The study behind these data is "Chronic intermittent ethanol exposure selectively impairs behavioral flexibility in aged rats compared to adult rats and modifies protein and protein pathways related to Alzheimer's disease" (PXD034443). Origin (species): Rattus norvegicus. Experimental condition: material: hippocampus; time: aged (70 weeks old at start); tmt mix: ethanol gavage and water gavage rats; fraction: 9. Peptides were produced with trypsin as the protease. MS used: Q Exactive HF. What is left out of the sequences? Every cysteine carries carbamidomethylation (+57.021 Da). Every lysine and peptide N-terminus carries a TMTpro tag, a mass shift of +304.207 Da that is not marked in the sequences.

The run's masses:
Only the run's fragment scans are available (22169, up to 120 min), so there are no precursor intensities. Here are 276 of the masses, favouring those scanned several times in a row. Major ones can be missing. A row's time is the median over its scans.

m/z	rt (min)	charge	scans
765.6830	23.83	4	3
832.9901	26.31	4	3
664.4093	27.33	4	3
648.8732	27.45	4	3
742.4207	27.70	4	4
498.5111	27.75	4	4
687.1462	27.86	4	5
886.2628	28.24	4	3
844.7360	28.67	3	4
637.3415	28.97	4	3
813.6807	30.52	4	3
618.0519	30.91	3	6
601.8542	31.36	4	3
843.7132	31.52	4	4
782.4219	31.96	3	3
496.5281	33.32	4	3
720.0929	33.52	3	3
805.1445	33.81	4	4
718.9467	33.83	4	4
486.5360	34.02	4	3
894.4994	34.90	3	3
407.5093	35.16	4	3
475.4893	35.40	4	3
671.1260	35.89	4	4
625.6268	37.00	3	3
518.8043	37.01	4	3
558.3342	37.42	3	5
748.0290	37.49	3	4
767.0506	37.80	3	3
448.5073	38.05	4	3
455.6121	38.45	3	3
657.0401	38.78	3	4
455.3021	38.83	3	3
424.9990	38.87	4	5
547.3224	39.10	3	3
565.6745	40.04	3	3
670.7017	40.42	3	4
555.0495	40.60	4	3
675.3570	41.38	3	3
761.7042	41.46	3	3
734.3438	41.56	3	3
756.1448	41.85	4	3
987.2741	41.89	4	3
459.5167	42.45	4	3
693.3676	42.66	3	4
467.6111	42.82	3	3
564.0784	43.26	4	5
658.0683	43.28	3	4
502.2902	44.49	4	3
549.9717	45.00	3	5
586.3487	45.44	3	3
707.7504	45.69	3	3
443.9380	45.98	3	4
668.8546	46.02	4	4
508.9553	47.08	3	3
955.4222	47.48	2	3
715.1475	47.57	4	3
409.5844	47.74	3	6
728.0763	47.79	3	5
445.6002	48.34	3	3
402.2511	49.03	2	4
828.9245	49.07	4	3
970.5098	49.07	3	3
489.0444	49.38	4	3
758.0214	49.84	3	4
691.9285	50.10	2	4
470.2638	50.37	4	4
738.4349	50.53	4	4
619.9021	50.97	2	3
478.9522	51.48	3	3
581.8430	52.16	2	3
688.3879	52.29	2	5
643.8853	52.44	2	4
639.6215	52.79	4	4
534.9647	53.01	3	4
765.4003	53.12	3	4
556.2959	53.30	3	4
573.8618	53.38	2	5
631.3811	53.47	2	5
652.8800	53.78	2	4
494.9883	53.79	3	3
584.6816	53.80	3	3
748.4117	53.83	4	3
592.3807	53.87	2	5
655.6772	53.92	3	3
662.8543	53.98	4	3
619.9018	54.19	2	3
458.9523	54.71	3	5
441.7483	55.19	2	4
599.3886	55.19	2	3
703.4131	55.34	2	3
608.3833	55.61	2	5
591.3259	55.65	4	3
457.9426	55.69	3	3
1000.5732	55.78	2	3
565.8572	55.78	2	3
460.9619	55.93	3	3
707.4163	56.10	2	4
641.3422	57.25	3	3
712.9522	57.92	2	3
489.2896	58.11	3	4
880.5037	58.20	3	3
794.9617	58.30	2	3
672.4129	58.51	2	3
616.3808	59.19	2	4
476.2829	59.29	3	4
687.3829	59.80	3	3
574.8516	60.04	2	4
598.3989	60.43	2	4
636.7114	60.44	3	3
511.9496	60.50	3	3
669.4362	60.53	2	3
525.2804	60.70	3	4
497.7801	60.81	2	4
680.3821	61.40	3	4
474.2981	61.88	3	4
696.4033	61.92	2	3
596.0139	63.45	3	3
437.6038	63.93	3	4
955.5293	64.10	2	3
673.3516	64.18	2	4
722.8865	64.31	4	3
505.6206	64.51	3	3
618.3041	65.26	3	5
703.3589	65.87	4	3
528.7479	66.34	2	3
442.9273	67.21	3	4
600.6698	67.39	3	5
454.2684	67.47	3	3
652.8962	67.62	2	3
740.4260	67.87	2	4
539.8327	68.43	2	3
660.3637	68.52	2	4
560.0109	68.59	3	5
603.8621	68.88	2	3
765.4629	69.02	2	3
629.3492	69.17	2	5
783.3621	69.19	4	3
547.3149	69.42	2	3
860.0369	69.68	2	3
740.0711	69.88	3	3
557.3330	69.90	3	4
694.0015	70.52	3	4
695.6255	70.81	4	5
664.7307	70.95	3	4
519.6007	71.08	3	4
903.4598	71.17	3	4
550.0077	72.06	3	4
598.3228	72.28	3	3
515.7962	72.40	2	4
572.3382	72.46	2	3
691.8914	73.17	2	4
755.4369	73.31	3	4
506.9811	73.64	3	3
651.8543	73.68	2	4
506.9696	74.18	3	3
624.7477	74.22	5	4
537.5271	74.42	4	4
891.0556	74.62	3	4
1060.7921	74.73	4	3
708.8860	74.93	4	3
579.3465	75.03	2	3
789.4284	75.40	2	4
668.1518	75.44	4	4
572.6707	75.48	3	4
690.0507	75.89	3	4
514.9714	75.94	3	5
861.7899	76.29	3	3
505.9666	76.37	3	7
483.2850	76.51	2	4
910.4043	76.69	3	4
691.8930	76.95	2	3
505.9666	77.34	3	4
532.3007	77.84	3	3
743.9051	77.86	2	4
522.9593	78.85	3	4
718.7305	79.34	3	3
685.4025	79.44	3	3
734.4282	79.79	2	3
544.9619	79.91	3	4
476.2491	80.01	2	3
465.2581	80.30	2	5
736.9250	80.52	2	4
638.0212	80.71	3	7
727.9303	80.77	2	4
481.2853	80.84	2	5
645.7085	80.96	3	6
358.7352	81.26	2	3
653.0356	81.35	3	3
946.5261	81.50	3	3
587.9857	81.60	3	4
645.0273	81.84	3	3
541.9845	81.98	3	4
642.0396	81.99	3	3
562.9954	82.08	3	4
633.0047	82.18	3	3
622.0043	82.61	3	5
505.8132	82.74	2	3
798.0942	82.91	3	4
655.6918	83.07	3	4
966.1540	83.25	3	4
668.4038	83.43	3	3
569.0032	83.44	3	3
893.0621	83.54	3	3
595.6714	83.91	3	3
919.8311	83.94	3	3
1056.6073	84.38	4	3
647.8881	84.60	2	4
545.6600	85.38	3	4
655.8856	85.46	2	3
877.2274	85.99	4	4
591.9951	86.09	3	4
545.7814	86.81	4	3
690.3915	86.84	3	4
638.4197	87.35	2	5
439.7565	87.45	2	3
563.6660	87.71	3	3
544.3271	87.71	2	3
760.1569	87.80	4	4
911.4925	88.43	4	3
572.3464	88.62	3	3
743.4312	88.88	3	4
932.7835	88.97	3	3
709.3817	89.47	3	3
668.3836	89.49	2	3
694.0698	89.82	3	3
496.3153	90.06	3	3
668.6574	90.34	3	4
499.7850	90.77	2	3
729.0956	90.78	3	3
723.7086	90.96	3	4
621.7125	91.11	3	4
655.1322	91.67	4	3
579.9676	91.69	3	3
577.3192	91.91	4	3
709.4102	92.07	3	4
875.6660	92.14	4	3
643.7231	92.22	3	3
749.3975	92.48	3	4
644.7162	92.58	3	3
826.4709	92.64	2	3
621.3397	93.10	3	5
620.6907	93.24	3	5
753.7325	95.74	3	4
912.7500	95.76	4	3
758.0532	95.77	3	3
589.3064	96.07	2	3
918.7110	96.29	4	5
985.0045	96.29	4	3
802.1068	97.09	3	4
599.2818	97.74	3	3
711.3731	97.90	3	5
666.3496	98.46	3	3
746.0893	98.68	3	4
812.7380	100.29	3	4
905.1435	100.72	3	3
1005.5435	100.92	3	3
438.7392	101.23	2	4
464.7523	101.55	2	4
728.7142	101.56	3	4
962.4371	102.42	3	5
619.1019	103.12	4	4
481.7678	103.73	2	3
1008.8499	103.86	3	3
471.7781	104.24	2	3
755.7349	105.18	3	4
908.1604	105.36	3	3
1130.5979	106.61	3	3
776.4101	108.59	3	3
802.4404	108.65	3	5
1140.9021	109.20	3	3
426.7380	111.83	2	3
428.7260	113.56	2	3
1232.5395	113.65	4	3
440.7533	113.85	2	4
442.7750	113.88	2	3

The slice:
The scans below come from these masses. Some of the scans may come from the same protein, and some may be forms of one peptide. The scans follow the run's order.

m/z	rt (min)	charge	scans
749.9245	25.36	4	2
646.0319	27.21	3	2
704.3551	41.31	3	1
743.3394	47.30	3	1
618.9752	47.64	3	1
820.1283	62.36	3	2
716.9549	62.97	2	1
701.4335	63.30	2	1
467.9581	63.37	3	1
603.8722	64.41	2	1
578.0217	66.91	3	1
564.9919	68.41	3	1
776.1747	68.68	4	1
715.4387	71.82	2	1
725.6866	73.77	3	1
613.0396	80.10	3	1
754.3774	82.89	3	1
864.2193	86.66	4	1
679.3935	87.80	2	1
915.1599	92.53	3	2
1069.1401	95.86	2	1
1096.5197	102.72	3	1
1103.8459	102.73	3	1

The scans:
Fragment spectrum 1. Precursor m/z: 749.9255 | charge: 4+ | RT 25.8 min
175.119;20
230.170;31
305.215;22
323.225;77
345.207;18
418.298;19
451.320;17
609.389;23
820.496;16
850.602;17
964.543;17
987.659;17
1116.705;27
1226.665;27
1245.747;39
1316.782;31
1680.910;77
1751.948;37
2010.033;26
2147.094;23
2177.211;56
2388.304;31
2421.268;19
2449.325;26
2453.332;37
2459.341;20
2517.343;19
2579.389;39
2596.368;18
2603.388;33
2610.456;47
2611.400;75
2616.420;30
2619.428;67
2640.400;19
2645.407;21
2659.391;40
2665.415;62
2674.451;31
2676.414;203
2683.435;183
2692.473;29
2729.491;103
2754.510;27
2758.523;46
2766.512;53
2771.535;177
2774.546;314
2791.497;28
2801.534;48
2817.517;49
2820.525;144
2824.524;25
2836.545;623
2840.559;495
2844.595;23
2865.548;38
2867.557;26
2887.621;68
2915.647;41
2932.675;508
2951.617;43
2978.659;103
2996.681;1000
Match: IKHEEAPGHRPTTNPNASK - probable
Fragment ions: 451.32 (y1), 609.39 (y3), 1680.91 (y13), 1751.95 (y14), 2010.03 (y16), 2147.09 (y17), 2579.39 (y18), 418.30 (b1), 850.60 (b2), 987.66 (b3), 1116.71 (b4), 1245.75 (b5), 1316.78 (b6), 2177.21 (b14), 2388.30 (b16), 2459.34 (b17), 2996.68 (parent), 305.22 (cleaved tag)

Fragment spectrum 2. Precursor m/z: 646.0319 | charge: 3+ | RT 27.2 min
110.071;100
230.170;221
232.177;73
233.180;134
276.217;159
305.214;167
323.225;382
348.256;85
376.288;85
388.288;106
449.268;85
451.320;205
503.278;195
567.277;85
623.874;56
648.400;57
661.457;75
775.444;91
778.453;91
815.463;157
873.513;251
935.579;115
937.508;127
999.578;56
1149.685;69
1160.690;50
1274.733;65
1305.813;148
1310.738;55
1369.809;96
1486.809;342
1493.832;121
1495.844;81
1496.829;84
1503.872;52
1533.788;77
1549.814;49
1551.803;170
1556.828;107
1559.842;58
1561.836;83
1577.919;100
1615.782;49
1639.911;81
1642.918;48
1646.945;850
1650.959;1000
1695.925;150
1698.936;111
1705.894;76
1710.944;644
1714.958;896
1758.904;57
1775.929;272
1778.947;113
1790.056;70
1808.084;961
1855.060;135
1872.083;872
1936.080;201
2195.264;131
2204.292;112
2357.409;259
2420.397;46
Match: M[Oxidation]DKPQNM[Oxidation]K - probable
Fragment ions: 451.32 (y1), 937.51 (y5), 1369.81 (y6), 567.28 (b2), 999.58 (b3), 648.40 (y3-CH4SO), 873.51 (y5-CH4SO), 1305.81 (y6-CH4SO), 503.28 (b2-CH4SO), 935.58 (b3-CH4SO), 1160.69 (b5-CH4SO), 1274.73 (b6-CH4SO), 1936.08 (parent), 305.21 (cleaved tag)

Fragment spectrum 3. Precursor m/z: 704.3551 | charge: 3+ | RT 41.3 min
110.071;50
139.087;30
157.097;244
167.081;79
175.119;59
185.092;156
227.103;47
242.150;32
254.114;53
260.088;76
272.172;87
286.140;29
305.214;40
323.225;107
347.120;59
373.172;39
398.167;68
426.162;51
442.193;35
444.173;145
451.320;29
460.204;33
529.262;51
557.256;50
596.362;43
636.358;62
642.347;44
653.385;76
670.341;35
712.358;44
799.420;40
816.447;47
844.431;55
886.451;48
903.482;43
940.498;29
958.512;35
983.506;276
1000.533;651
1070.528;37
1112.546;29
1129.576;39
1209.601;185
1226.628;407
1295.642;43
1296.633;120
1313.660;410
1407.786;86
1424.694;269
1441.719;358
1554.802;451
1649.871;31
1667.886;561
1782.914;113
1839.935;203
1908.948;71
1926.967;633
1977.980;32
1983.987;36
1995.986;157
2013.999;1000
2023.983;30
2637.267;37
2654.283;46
Match: no peptide assigned

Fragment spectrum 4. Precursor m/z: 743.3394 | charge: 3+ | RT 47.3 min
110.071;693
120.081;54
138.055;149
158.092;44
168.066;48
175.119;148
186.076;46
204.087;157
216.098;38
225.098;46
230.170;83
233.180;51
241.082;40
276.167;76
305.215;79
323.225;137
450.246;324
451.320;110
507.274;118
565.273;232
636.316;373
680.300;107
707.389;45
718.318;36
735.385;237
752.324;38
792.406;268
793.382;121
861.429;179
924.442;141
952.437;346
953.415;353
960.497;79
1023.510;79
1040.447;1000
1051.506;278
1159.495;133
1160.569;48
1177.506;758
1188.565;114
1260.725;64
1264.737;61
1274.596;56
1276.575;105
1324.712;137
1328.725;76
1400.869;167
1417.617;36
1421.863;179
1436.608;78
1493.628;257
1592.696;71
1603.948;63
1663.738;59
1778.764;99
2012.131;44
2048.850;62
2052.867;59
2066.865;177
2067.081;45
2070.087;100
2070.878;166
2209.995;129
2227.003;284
Match: SDEVGCVHSCLDDQFR - confident
Fragment ions: 175.12 (y1), 450.25 (y3), 565.27 (y4), 680.30 (y5), 793.38 (y6), 953.42 (y7), 1040.45 (y8), 1177.51 (y9), 1276.58 (y10), 1436.61 (y11), 1493.63 (y12), 1592.70 (y13), 507.27 (b2), 636.32 (b3), 735.39 (b4), 792.41 (b5), 952.44 (b6), 1051.51 (b7), 1188.57 (b8), 718.32 (b10^2), 1663.74 (b12), 1778.76 (b13), 158.09 (y1-NH3), 1159.50 (y9-H2O), 1417.62 (b10-H2O), 707.39 (a4), 924.44 (a6), 1023.51 (a7), 1160.57 (a8), 225.10 (HS internal), 110.07 (imm H), 120.08 (imm F), 305.22 (cleaved tag)

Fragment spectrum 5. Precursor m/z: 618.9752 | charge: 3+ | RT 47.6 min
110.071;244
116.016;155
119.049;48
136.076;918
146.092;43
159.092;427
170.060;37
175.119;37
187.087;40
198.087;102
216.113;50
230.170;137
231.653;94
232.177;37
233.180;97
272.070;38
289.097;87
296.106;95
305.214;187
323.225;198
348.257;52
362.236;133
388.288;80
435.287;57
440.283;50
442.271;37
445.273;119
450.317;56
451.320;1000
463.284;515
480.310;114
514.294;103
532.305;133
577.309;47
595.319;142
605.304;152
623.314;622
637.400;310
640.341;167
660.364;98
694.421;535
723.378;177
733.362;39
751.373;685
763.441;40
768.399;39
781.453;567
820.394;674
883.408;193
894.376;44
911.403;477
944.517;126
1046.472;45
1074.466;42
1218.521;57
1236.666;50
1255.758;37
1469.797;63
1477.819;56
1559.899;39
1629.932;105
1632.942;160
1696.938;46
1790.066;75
Match: GTCQCYSGWK - confident
Fragment ions: 451.32 (y1), 637.40 (y2), 694.42 (y3), 781.45 (y4), 944.52 (y5), 362.24 (b1), 463.28 (b2), 623.31 (b3), 751.37 (b4), 911.40 (b5), 1074.47 (b6), 1218.52 (b8), 763.44 (y4-H2O), 445.27 (b2-H2O), 605.30 (b3-H2O), 733.36 (b4-H2O), 894.38 (b5-NH3), 435.29 (a2), 595.32 (a3), 723.38 (a4), 883.41 (a5), 1046.47 (a6), 289.10 (CQ internal), 136.08 (imm Y), 159.09 (imm W), 305.21 (cleaved tag)

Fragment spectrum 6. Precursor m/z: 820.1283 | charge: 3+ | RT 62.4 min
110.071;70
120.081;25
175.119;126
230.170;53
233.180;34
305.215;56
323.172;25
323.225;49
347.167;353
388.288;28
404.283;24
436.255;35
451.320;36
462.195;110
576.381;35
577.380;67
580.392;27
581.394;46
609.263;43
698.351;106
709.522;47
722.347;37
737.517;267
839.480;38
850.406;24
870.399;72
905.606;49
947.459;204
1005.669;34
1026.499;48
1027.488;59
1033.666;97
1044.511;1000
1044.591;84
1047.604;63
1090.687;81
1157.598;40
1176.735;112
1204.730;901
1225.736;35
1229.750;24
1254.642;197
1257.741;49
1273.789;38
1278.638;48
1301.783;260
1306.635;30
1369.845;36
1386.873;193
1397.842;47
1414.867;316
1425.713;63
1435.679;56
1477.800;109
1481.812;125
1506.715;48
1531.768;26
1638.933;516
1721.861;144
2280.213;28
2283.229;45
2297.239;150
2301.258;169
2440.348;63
Match: KPAQGNPLPPQIFN[Deamidated]GDR - confident
Fragment ions: 175.12 (y1), 347.17 (y3), 462.20 (y4), 609.26 (y5), 722.35 (y6), 850.41 (y7), 947.46 (y8), 1044.51 (y9), 1157.60 (y10), 1254.64 (y11), 1425.71 (y13), 1721.86 (y16), 737.52 (b1), 905.61 (b3), 1033.67 (b4), 1090.69 (b5), 1204.73 (b6), 1301.78 (b7), 1414.87 (b8), 1026.50 (y9-H2O), 1027.49 (y9-NH3), 1397.84 (b8-NH3), 1047.60 (b14-H2O^2), 709.52 (a1), 1005.67 (a4), 1176.74 (a6), 1273.79 (a7), 1386.87 (a8), 323.17 (PPQ internal), 436.26 (LPPQ internal), 698.35 (PPQIFN[Deamidated] internal), 120.08 (imm F), 305.22 (cleaved tag)

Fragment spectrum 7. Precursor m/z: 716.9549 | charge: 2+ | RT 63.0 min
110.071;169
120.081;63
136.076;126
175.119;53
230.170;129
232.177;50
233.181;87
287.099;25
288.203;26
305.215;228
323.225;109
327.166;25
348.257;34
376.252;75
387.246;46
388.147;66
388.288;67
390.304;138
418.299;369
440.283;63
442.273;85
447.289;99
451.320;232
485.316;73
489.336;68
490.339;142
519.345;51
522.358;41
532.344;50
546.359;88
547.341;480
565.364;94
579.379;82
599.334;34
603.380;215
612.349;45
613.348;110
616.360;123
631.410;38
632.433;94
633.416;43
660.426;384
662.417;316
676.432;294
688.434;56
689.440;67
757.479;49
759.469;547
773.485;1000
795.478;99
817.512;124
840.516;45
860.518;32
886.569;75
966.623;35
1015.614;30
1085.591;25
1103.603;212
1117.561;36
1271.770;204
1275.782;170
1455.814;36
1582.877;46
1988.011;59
Match: LELPPGAK - confident
Fragment ions: 451.32 (y1), 522.36 (y2), 579.38 (y3), 676.43 (y4), 773.49 (y5), 387.25 (y5^2), 886.57 (y6), 1015.61 (y7), 418.30 (b1), 547.34 (b2), 660.43 (b3), 757.48 (b4), 390.30 (a1), 519.35 (a2), 632.43 (a3), 305.22 (cleaved tag)

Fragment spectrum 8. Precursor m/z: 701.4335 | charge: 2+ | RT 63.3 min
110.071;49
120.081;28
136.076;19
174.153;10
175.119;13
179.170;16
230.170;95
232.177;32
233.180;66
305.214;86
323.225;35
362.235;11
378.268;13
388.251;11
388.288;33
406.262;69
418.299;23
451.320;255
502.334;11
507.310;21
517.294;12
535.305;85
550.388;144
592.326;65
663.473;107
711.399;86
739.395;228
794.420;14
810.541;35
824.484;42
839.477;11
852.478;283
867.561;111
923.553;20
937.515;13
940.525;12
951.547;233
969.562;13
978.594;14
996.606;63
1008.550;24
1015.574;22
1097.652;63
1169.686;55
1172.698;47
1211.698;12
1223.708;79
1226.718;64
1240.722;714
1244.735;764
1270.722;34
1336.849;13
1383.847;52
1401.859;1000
Match: TEGFLVK - confident
Fragment ions: 451.32 (y1), 550.39 (y2), 663.47 (y3), 810.54 (y4), 867.56 (y5), 996.61 (y6), 406.26 (b1), 535.31 (b2), 592.33 (b3), 739.40 (b4), 852.48 (b5), 951.55 (b6), 978.59 (y6-H2O), 517.29 (b2-H2O), 378.27 (a1), 507.31 (a2), 711.40 (a4), 824.48 (a5), 923.55 (a6), 1401.86 (parent), 120.08 (imm F), 305.21 (cleaved tag)

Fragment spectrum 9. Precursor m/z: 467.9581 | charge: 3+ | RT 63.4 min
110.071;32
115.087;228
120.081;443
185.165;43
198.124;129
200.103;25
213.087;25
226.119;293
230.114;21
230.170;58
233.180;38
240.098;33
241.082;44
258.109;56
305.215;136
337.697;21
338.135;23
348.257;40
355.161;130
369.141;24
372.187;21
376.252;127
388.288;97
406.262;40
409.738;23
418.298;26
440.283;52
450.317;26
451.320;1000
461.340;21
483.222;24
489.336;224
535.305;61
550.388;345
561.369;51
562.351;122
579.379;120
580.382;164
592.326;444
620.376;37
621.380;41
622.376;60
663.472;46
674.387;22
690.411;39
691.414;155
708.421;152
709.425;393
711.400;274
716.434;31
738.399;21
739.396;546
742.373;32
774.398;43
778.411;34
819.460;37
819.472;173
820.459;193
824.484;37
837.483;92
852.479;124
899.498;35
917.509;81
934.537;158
Same neutral mass as scan 8, at another charge and at about the same time. Shared peaks include that scan's b1, b2, b3, b4, b5, y1, y2 and y3.
Match: TEGFLVK - confident
Fragment ions: 451.32 (y1), 550.39 (y2), 663.47 (y3), 406.26 (b1), 535.31 (b2), 592.33 (b3), 739.40 (b4), 852.48 (b5), 711.40 (a4), 824.48 (a5), 120.08 (imm F), 305.22 (cleaved tag)

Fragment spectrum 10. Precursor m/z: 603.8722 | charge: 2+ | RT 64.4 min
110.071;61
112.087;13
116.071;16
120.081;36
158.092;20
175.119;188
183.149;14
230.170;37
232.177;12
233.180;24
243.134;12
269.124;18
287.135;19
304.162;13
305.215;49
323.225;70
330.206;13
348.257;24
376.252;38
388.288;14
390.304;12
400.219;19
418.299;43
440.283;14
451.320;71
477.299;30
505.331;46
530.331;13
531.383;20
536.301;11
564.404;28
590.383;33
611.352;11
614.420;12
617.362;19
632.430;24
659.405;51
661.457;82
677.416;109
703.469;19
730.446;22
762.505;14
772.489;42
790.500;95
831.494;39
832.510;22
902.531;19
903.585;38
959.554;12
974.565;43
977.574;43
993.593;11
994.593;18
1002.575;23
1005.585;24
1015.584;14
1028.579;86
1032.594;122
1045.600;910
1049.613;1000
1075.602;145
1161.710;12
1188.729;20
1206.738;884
Match: ATLSLLER - confident
Fragment ions: 175.12 (y1), 304.16 (y2), 530.33 (y4), 617.36 (y5), 730.45 (y6), 831.49 (y7), 376.25 (b1), 477.30 (b2), 590.38 (b3), 677.42 (b4), 790.50 (b5), 903.59 (b6), 158.09 (y1-NH3), 287.14 (y2-NH3), 400.22 (y3-NH3), 659.41 (b4-H2O), 772.49 (b5-H2O), 348.26 (a1), 762.51 (a5), 1206.74 (parent), 112.09 (imm R-NH3), 305.22 (cleaved tag)

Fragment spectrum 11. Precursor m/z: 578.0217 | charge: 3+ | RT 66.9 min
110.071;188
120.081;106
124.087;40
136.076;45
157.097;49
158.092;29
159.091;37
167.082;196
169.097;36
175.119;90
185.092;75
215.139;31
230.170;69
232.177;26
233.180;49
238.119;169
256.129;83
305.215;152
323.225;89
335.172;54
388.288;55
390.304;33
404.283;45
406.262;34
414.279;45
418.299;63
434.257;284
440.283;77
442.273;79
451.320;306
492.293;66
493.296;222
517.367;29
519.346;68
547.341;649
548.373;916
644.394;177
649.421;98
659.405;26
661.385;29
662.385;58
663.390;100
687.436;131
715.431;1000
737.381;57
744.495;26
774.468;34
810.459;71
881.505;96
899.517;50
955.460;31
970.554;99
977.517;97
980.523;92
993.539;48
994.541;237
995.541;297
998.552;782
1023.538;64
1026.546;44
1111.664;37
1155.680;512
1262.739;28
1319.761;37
Match: EIPAPSALTPK - confident
Fragment ions: 451.32 (y1), 548.37 (y2), 649.42 (y3), 434.26 (b1), 547.34 (b2), 644.39 (b3), 715.43 (b4), 899.52 (b6), 970.55 (b7), 744.50 (y4-H2O), 881.51 (b6-H2O), 406.26 (a1), 519.35 (a2), 687.44 (a4), 157.10 (PS-CO internal), 167.08 (PS-H2O internal), 169.10 (PA internal), 185.09 (PS internal), 215.14 (LT internal), 238.12 (APS-H2O internal), 256.13 (APS internal), 305.22 (cleaved tag)

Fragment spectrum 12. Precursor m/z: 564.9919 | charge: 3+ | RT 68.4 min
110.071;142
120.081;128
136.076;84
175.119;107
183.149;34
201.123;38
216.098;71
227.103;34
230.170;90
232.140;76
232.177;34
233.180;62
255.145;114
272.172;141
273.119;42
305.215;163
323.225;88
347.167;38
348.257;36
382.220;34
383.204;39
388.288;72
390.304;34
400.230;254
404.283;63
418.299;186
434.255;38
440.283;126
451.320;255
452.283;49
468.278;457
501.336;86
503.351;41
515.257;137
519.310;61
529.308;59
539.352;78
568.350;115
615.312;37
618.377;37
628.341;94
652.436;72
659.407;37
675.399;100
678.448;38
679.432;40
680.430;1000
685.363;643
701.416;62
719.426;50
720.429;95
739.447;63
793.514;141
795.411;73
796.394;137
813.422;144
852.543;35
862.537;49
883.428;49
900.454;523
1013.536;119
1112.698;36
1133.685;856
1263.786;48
Match: YVIISQGLDQPR - confident
Fragment ions: 175.12 (y1), 272.17 (y2), 400.23 (y3), 515.26 (y4), 628.34 (y5), 685.36 (y6), 813.42 (y7), 900.45 (y8), 1013.54 (y9), 468.28 (b1), 680.43 (b3), 793.51 (b4), 255.15 (y2-NH3), 382.22 (y3-H2O), 383.20 (y3-NH3), 795.41 (y7-H2O), 796.39 (y7-NH3), 883.43 (y8-NH3), 862.54 (b5-H2O), 440.28 (a1), 539.35 (a2), 652.44 (a3), 201.12 (IS internal), 216.10 (SQ internal), 273.12 (SQG internal), 136.08 (imm Y), 305.22 (cleaved tag)

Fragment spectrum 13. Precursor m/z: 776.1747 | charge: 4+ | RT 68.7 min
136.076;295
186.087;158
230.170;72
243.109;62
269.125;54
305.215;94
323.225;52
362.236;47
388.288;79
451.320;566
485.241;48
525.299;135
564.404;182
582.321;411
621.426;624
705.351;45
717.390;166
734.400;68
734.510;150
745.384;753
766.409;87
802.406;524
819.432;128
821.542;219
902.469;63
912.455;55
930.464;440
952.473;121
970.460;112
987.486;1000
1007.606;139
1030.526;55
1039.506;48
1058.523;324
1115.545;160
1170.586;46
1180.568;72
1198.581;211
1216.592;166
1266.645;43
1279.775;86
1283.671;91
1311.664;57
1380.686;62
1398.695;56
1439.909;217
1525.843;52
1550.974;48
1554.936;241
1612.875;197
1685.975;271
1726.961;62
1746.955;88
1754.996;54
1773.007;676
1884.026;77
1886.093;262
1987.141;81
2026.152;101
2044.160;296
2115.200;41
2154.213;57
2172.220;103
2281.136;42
Match: GYGYGQGAGTLSMDKGESLGIK - confident
Fragment ions: 451.32 (y1), 564.40 (y2), 621.43 (y3), 734.51 (y4), 821.54 (y5), 1007.61 (y7), 1439.91 (y8), 1554.94 (y9), 1685.98 (y10), 1773.01 (y11), 1886.09 (y12), 1987.14 (y13), 2044.16 (y14), 2115.20 (y15), 2172.22 (y16), 362.24 (b1), 525.30 (b2), 582.32 (b3), 745.38 (b4), 802.41 (b5), 930.46 (b6), 987.49 (b7), 1058.52 (b8), 1115.55 (b9), 1216.59 (b10), 2281.14 (b17), 1755.00 (y11-H2O), 2026.15 (y14-H2O), 2154.21 (y16-H2O), 912.46 (b6-H2O), 970.46 (b7-NH3), 1198.58 (b10-H2O), 1311.66 (b11-H2O), 1398.70 (b12-H2O), 717.39 (a4), 902.47 (a6), 1030.53 (a8), 186.09 (GQ internal), 243.11 (GQG internal), 734.40 (DKGE internal), 766.41 (SMDK internal), 136.08 (imm Y), 305.22 (cleaved tag)

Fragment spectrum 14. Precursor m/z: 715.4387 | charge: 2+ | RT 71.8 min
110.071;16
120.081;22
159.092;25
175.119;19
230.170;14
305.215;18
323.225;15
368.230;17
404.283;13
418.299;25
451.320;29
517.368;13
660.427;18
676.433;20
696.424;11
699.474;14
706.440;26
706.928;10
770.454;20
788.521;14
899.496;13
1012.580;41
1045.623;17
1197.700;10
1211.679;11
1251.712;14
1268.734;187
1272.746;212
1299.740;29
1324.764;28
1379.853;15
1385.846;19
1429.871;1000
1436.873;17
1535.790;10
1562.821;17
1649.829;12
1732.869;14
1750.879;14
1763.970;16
Match: ILEINGTPIR - probable
Fragment ions: 175.12 (y1), 770.45 (y7), 899.50 (y8), 1012.58 (y9), 418.30 (b1), 660.43 (b3), 1045.62 (b7), 368.23 (y3-NH3), 706.44 (parent-H2O^2), 706.93 (parent-NH3^2), 1429.87 (parent), 305.22 (cleaved tag)

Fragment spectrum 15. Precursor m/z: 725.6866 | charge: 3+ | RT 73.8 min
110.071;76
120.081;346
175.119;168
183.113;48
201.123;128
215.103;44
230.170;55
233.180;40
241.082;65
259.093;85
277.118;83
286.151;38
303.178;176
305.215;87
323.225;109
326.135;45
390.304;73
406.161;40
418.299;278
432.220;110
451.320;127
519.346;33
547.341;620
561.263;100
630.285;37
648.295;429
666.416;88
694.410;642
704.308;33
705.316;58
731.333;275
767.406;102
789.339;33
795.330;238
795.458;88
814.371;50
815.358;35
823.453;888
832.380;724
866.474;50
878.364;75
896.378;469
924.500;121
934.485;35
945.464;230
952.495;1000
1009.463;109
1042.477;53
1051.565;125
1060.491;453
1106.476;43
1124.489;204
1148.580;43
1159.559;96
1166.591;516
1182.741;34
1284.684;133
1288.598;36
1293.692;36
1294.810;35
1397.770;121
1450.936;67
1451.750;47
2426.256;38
Match: IEFEEVDITM[Oxidation]SEEQR - confident
Fragment ions: 175.12 (y1), 303.18 (y2), 432.22 (y3), 561.26 (y4), 648.30 (y5), 795.33 (y6), 896.38 (y7), 1009.46 (y8), 1124.49 (y9), 418.30 (b1), 547.34 (b2), 694.41 (b3), 823.45 (b4), 952.50 (b5), 1051.57 (b6), 1166.59 (b7), 286.15 (y2-NH3), 630.29 (y5-H2O), 731.33 (y6-CH4SO), 832.38 (y7-CH4SO), 878.36 (y7-H2O), 945.46 (y8-CH4SO), 1060.49 (y9-CH4SO), 1106.48 (y9-H2O), 1159.56 (y10-CH4SO), 1288.60 (y11-CH4SO), 934.49 (b5-H2O), 1148.58 (b7-H2O), 390.30 (a1), 519.35 (a2), 666.42 (a3), 795.46 (a4), 924.50 (a5), 215.10 (VD internal), 241.08 (EE-H2O internal), 259.09 (EE internal), 277.12 (EF internal), 406.16 (EFE internal), 120.08 (imm F), 305.22 (cleaved tag)

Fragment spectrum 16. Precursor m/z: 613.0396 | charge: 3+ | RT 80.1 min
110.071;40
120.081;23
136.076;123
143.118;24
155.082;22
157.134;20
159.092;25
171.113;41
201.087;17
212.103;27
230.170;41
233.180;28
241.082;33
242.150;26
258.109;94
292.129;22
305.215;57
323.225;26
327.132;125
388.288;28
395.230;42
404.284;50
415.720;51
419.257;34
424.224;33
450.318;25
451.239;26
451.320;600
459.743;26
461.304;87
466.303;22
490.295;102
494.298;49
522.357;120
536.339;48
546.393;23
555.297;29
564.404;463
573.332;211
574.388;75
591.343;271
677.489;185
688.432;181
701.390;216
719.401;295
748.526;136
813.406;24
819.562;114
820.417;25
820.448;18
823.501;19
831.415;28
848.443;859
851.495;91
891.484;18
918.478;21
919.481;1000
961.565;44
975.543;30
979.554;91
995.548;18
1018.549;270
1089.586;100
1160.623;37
Match: NATQEAVAALLK - confident
Fragment ions: 451.32 (y1), 564.40 (y2), 677.49 (y3), 748.53 (y4), 819.56 (y5), 419.26 (b1), 490.30 (b2), 591.34 (b3), 719.40 (b4), 848.44 (b5), 919.48 (b6), 1018.55 (b7), 1089.59 (b8), 1160.62 (b9), 546.39 (y2-H2O), 573.33 (b3-H2O), 701.39 (b4-H2O), 831.42 (b5-NH3), 820.45 (a5), 891.48 (a6), 143.12 (AV-CO internal), 171.11 (AV internal), 201.09 (EA internal), 242.15 (AVA internal), 258.11 (QE internal), 305.22 (cleaved tag)

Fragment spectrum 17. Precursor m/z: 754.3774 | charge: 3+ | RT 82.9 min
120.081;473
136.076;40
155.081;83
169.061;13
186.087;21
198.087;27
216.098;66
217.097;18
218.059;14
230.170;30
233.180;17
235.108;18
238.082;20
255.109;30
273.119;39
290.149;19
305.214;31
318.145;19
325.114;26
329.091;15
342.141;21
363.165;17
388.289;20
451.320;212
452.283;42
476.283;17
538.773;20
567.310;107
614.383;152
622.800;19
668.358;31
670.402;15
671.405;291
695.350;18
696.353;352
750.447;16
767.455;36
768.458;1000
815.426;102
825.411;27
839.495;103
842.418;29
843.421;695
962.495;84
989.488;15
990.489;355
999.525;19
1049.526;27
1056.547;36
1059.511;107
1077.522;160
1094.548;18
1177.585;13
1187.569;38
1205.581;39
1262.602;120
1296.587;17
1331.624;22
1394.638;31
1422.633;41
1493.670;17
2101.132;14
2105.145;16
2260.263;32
Match: FDEFFSQGCAPGYK - confident
Fragment ions: 451.32 (y1), 614.38 (y2), 671.41 (y3), 768.46 (y4), 839.50 (y5), 999.53 (y6), 1056.55 (y7), 452.28 (b1), 567.31 (b2), 696.35 (b3), 843.42 (b4), 990.49 (b5), 1077.52 (b6), 1205.58 (b7), 1262.60 (b8), 1422.63 (b9), 1493.67 (b10), 750.45 (y4-H2O), 825.41 (b4-H2O), 1059.51 (b6-H2O), 1187.57 (b7-H2O), 668.36 (a3), 815.43 (a4), 962.50 (a5), 1049.53 (a6), 1177.59 (a7), 1394.64 (a9), 155.08 (PG internal), 186.09 (QG internal), 198.09 (SQ-H2O internal), 216.10 (SQ internal), 217.10 (FS-H2O internal), 218.06 (GC internal), 235.11 (FS internal), 255.11 (SQG-H2O internal), 273.12 (SQG internal), 318.15 (PGY internal), 363.17 (FSQ internal), 120.08 (imm F), 136.08 (imm Y), 305.21 (cleaved tag)

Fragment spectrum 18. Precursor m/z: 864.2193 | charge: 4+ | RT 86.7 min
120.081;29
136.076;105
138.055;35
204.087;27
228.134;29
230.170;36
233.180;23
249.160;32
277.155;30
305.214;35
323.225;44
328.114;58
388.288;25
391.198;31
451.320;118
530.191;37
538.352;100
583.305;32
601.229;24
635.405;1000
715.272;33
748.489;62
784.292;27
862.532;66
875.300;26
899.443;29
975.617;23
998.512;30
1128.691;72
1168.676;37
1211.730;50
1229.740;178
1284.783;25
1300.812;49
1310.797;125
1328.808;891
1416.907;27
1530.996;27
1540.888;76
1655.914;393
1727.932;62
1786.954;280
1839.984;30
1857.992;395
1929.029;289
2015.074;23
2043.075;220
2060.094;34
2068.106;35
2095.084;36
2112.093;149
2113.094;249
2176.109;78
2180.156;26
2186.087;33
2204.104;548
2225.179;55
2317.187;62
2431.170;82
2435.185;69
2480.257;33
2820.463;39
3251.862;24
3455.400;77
Match: YDKLTVPDDMAANCIYLNIPSK - confident
Fragment ions: 451.32 (y1), 538.35 (y2), 635.41 (y3), 748.49 (y4), 862.53 (y5), 975.62 (y6), 583.31 (b2), 1128.69 (b4), 1229.74 (b5), 1328.81 (b6), 1540.89 (b8), 1655.91 (b9), 1786.95 (b10), 1857.99 (b11), 1929.03 (b12), 2043.08 (b13), 1211.73 (b5-H2O), 1310.80 (b6-H2O), 1839.98 (b11-H2O), 2186.09 (b14-NH3), 1300.81 (a6), 2015.07 (a13), 228.13 (LN internal), 249.16 (IY-CO internal), 277.16 (IY internal), 328.11 (PDD internal), 391.20 (YLN internal), 530.19 (PDDMA internal), 601.23 (PDDMAA internal), 136.08 (imm Y), 305.21 (cleaved tag)

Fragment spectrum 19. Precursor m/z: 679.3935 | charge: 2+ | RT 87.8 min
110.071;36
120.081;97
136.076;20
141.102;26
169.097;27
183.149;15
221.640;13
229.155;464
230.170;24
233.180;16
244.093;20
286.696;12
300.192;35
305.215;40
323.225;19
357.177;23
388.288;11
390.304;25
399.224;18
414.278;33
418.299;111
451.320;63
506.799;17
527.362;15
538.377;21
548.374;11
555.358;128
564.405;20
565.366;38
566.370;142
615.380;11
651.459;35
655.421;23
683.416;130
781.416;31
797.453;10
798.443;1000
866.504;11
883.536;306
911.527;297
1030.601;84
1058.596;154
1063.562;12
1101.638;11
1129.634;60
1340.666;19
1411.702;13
Match: HLQDLFAPL - probable
Fragment ions: 229.16 (y2), 300.19 (y3), 555.36 (b2), 683.42 (b3), 798.44 (b4), 911.53 (b5), 1058.60 (b6), 1129.63 (b7), 781.42 (b4-NH3), 414.28 (a1), 527.36 (a2), 655.42 (a3), 883.54 (a5), 1030.60 (a6), 1101.64 (a7), 141.10 (AP-CO internal), 169.10 (AP internal), 244.09 (QD internal), 357.18 (LQD internal), 110.07 (imm H), 120.08 (imm F), 305.22 (cleaved tag)

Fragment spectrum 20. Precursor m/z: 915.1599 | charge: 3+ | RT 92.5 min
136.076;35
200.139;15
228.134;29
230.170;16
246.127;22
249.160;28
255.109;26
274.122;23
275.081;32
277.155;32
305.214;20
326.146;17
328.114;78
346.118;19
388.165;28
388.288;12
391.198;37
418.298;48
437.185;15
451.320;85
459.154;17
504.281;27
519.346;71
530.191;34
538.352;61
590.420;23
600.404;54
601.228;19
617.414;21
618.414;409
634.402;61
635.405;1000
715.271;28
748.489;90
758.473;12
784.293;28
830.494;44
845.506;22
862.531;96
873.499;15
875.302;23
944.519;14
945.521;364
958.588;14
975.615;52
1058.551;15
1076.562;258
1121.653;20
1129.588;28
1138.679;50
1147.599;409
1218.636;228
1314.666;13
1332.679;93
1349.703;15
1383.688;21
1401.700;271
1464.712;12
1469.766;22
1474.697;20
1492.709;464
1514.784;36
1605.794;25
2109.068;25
Relative to scan 18, this peptide measures about 710.39 Da lighter. The peaks in common include scan 18's y1, y2, y3, y4, y5 and y6. Moved by the same mass: that scan's b4 to 418.30 (b1 here), b5 to 519.35 (b2 here), b6 to 618.41 (b3 here), b8 to 830.49 (b5 here), b9 to 945.52 (b6 here).
Match: LTVPDDMAANCIYLNIPSK - confident
Fragment ions: 451.32 (y1), 538.35 (y2), 635.41 (y3), 748.49 (y4), 862.53 (y5), 975.62 (y6), 1138.68 (y7), 418.30 (b1), 519.35 (b2), 618.41 (b3), 830.49 (b5), 945.52 (b6), 1076.56 (b7), 1147.60 (b8), 1218.64 (b9), 1332.68 (b10), 1492.71 (b11), 1605.79 (b12), 2109.07 (b16), 845.51 (y5-NH3), 958.59 (y6-NH3), 1121.65 (y7-NH3), 600.40 (b3-H2O), 1058.55 (b7-H2O), 1129.59 (b8-H2O), 1314.67 (b10-H2O), 1474.70 (b11-H2O), 590.42 (a3), 1464.71 (a11), 200.14 (LN-CO internal), 228.13 (LN internal), 246.13 (CI-CO internal), 249.16 (IY-CO internal), 274.12 (CI internal), 275.08 (NC internal), 277.16 (IY internal), 328.11 (PDD internal), 346.12 (ANC internal), 388.17 (NCI internal), 391.20 (YLN internal), 437.19 (CIY internal), 459.15 (PDDM internal), 504.28 (IYLN internal), 530.19 (PDDMA internal), 601.23 (PDDMAA internal), 136.08 (imm Y), 305.21 (cleaved tag)

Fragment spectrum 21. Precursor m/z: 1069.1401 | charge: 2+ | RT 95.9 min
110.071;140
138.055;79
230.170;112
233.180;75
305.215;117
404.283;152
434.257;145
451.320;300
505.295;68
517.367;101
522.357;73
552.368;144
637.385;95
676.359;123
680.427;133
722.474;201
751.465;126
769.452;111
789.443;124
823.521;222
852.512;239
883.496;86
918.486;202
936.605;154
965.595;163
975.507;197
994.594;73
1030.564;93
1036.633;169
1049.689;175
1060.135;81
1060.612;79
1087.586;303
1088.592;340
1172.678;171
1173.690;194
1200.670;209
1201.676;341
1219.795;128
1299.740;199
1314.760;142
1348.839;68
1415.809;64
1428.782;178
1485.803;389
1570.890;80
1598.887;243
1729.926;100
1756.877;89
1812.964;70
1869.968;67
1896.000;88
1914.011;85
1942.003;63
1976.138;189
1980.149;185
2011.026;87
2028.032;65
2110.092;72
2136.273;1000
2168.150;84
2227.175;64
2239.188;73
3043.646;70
Match: EAGNLEGILLTGLTK - confident
Fragment ions: 451.32 (y1), 552.37 (y2), 722.47 (y4), 823.52 (y5), 936.61 (y6), 1049.69 (y7), 1219.80 (y9), 1348.84 (y10), 852.51 (y14^2), 434.26 (b1), 505.30 (b2), 676.36 (b4), 789.44 (b5), 918.49 (b6), 975.51 (b7), 1088.59 (b8), 1201.68 (b9), 1314.76 (b10), 1415.81 (b11), 1060.14 (parent-H2O^2), 305.22 (cleaved tag)

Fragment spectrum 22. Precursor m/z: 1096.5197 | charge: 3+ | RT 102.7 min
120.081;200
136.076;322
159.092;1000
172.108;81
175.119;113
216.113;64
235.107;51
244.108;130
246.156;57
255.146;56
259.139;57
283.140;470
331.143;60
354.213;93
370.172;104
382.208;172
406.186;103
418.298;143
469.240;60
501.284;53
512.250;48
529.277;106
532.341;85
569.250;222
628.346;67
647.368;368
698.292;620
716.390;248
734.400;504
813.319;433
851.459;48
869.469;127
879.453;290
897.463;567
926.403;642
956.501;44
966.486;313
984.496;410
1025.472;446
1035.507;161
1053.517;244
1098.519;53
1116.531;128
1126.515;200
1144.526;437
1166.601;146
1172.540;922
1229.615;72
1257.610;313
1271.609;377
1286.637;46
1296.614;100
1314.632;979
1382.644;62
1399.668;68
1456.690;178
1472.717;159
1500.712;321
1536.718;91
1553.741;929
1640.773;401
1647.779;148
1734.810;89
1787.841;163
Match: LNDSYSCLGWFSPGQVFVLDEYCAR - confident
Fragment ions: 175.12 (y1), 246.16 (y2), 406.19 (y3), 569.25 (y4), 698.29 (y5), 813.32 (y6), 926.40 (y7), 1025.47 (y8), 1172.54 (y9), 1271.61 (y10), 1399.67 (y11), 1456.69 (y12), 1553.74 (y13), 1640.77 (y14), 1787.84 (y15), 418.30 (b1), 532.34 (b2), 647.37 (b3), 734.40 (b4), 897.46 (b5), 984.50 (b6), 1144.53 (b7), 1257.61 (b8), 1314.63 (b9), 1500.71 (b10), 1647.78 (b11), 1734.81 (b12), 1382.64 (y11-NH3), 1536.72 (y13-NH3), 716.39 (b4-H2O), 879.45 (b5-H2O), 966.49 (b6-H2O), 1126.52 (b7-H2O), 1296.61 (b9-H2O), 869.47 (a5), 956.50 (a6), 1116.53 (a7), 1229.62 (a8), 1286.64 (a9), 1472.72 (a10), 216.11 (GW-CO internal), 235.11 (FS internal), 244.11 (GW internal), 283.14 (PGQ internal), 331.14 (CLG internal), 370.17 (SPGQ internal), 382.21 (PGQV internal), 529.28 (PGQVF internal), 628.35 (PGQVFV internal), 120.08 (imm F), 136.08 (imm Y), 159.09 (imm W)

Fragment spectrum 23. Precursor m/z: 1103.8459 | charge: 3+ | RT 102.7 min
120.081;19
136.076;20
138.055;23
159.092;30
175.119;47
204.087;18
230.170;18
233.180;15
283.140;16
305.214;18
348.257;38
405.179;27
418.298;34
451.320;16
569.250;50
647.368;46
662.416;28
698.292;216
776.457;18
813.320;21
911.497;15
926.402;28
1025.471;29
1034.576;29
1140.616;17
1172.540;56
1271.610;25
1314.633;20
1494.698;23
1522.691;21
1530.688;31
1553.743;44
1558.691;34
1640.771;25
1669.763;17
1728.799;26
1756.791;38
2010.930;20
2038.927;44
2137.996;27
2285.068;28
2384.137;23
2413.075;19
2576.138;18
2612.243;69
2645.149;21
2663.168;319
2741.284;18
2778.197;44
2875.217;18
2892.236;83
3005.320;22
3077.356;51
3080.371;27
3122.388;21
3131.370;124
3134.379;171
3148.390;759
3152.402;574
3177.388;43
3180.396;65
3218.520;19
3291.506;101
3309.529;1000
Match: unassigned

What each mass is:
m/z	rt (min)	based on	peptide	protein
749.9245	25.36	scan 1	IKHEEAPGHRPTTNPNASK	Csrp1
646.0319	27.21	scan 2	M[Oxidation]DKPQNM[Oxidation]K	Cadps
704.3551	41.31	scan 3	unknown	-
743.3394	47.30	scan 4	SDEVGCVHSCLDDQFR	Lrp1b
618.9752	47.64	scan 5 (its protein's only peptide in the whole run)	GTCQCYSGWK	Tenm2 (rests on one peptide)
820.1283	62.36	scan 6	KPAQGNPLPPQIFN[Deamidated]GDR	Sh3bgrl2
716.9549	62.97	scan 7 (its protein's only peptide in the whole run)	LELPPGAK	Nhlrc2 (rests on one peptide)
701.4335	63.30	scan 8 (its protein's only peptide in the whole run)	TEGFLVK	Camsap1 (rests on one peptide)
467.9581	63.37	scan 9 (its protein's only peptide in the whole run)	TEGFLVK	Camsap1 (rests on one peptide)
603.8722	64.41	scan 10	ATLSLLER	Cadps
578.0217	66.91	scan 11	EIPAPSALTPK	Atp2b3
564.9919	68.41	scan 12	YVIISQGLDQPR	Lrp1b
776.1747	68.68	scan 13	GYGYGQGAGTLSMDKGESLGIK	Csrp1
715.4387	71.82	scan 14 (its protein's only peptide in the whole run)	ILEINGTPIR	Limk1 (rests on one peptide)
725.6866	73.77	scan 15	IEFEEVDITM[Oxidation]SEEQR	Sh3bgrl2
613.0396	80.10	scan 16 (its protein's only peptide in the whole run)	NATQEAVAALLK	Mpdz (rests on one peptide)
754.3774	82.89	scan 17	FDEFFSQGCAPGYK	Tf
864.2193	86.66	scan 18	YDKLTVPDDMAANCIYLNIPSK	Ddah1
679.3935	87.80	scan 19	HLQDLFAPL	Cadps
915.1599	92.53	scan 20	LTVPDDMAANCIYLNIPSK	Ddah1
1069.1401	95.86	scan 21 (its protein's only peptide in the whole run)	EAGNLEGILLTGLTK	Mios (rests on one peptide)
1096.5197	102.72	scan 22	LNDSYSCLGWFSPGQVFVLDEYCAR	Cadps
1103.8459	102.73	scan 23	unknown	-

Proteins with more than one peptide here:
- Scans 1 and 13: 2 peptides of Cysteine and glycine-rich protein 1 (Csrp1, P47875). These scans cover residues 70-108 of its 193 residues.
- Scans 2, 10, 19 and 22: 4 peptides of Calcium-dependent secretion activator 1 (Cadps, Q62717). These scans cover residues 514-521, 692-716, 810-817 and 957-965 of its 1289 residues.
- Scans 4 and 12: 2 peptides of LDL receptor related protein 1B (Lrp1b, F1M443). These scans cover residues 674-689 and 1665-1676 of its 4243 residues.
- Scans 6 and 15: 2 peptides of SH3 domain binding glutamate-rich protein like 2 (Sh3bgrl2, A0ABK0LV52). These scans cover residues 32-46 and 58-74 of its 140 residues.
- Scans 18 and 20: 2 peptides of N(G),N(G)-dimethylarginine dimethylaminohydrolase 1 (Ddah1, O08557). These scans cover residues 209-230 of its 285 residues.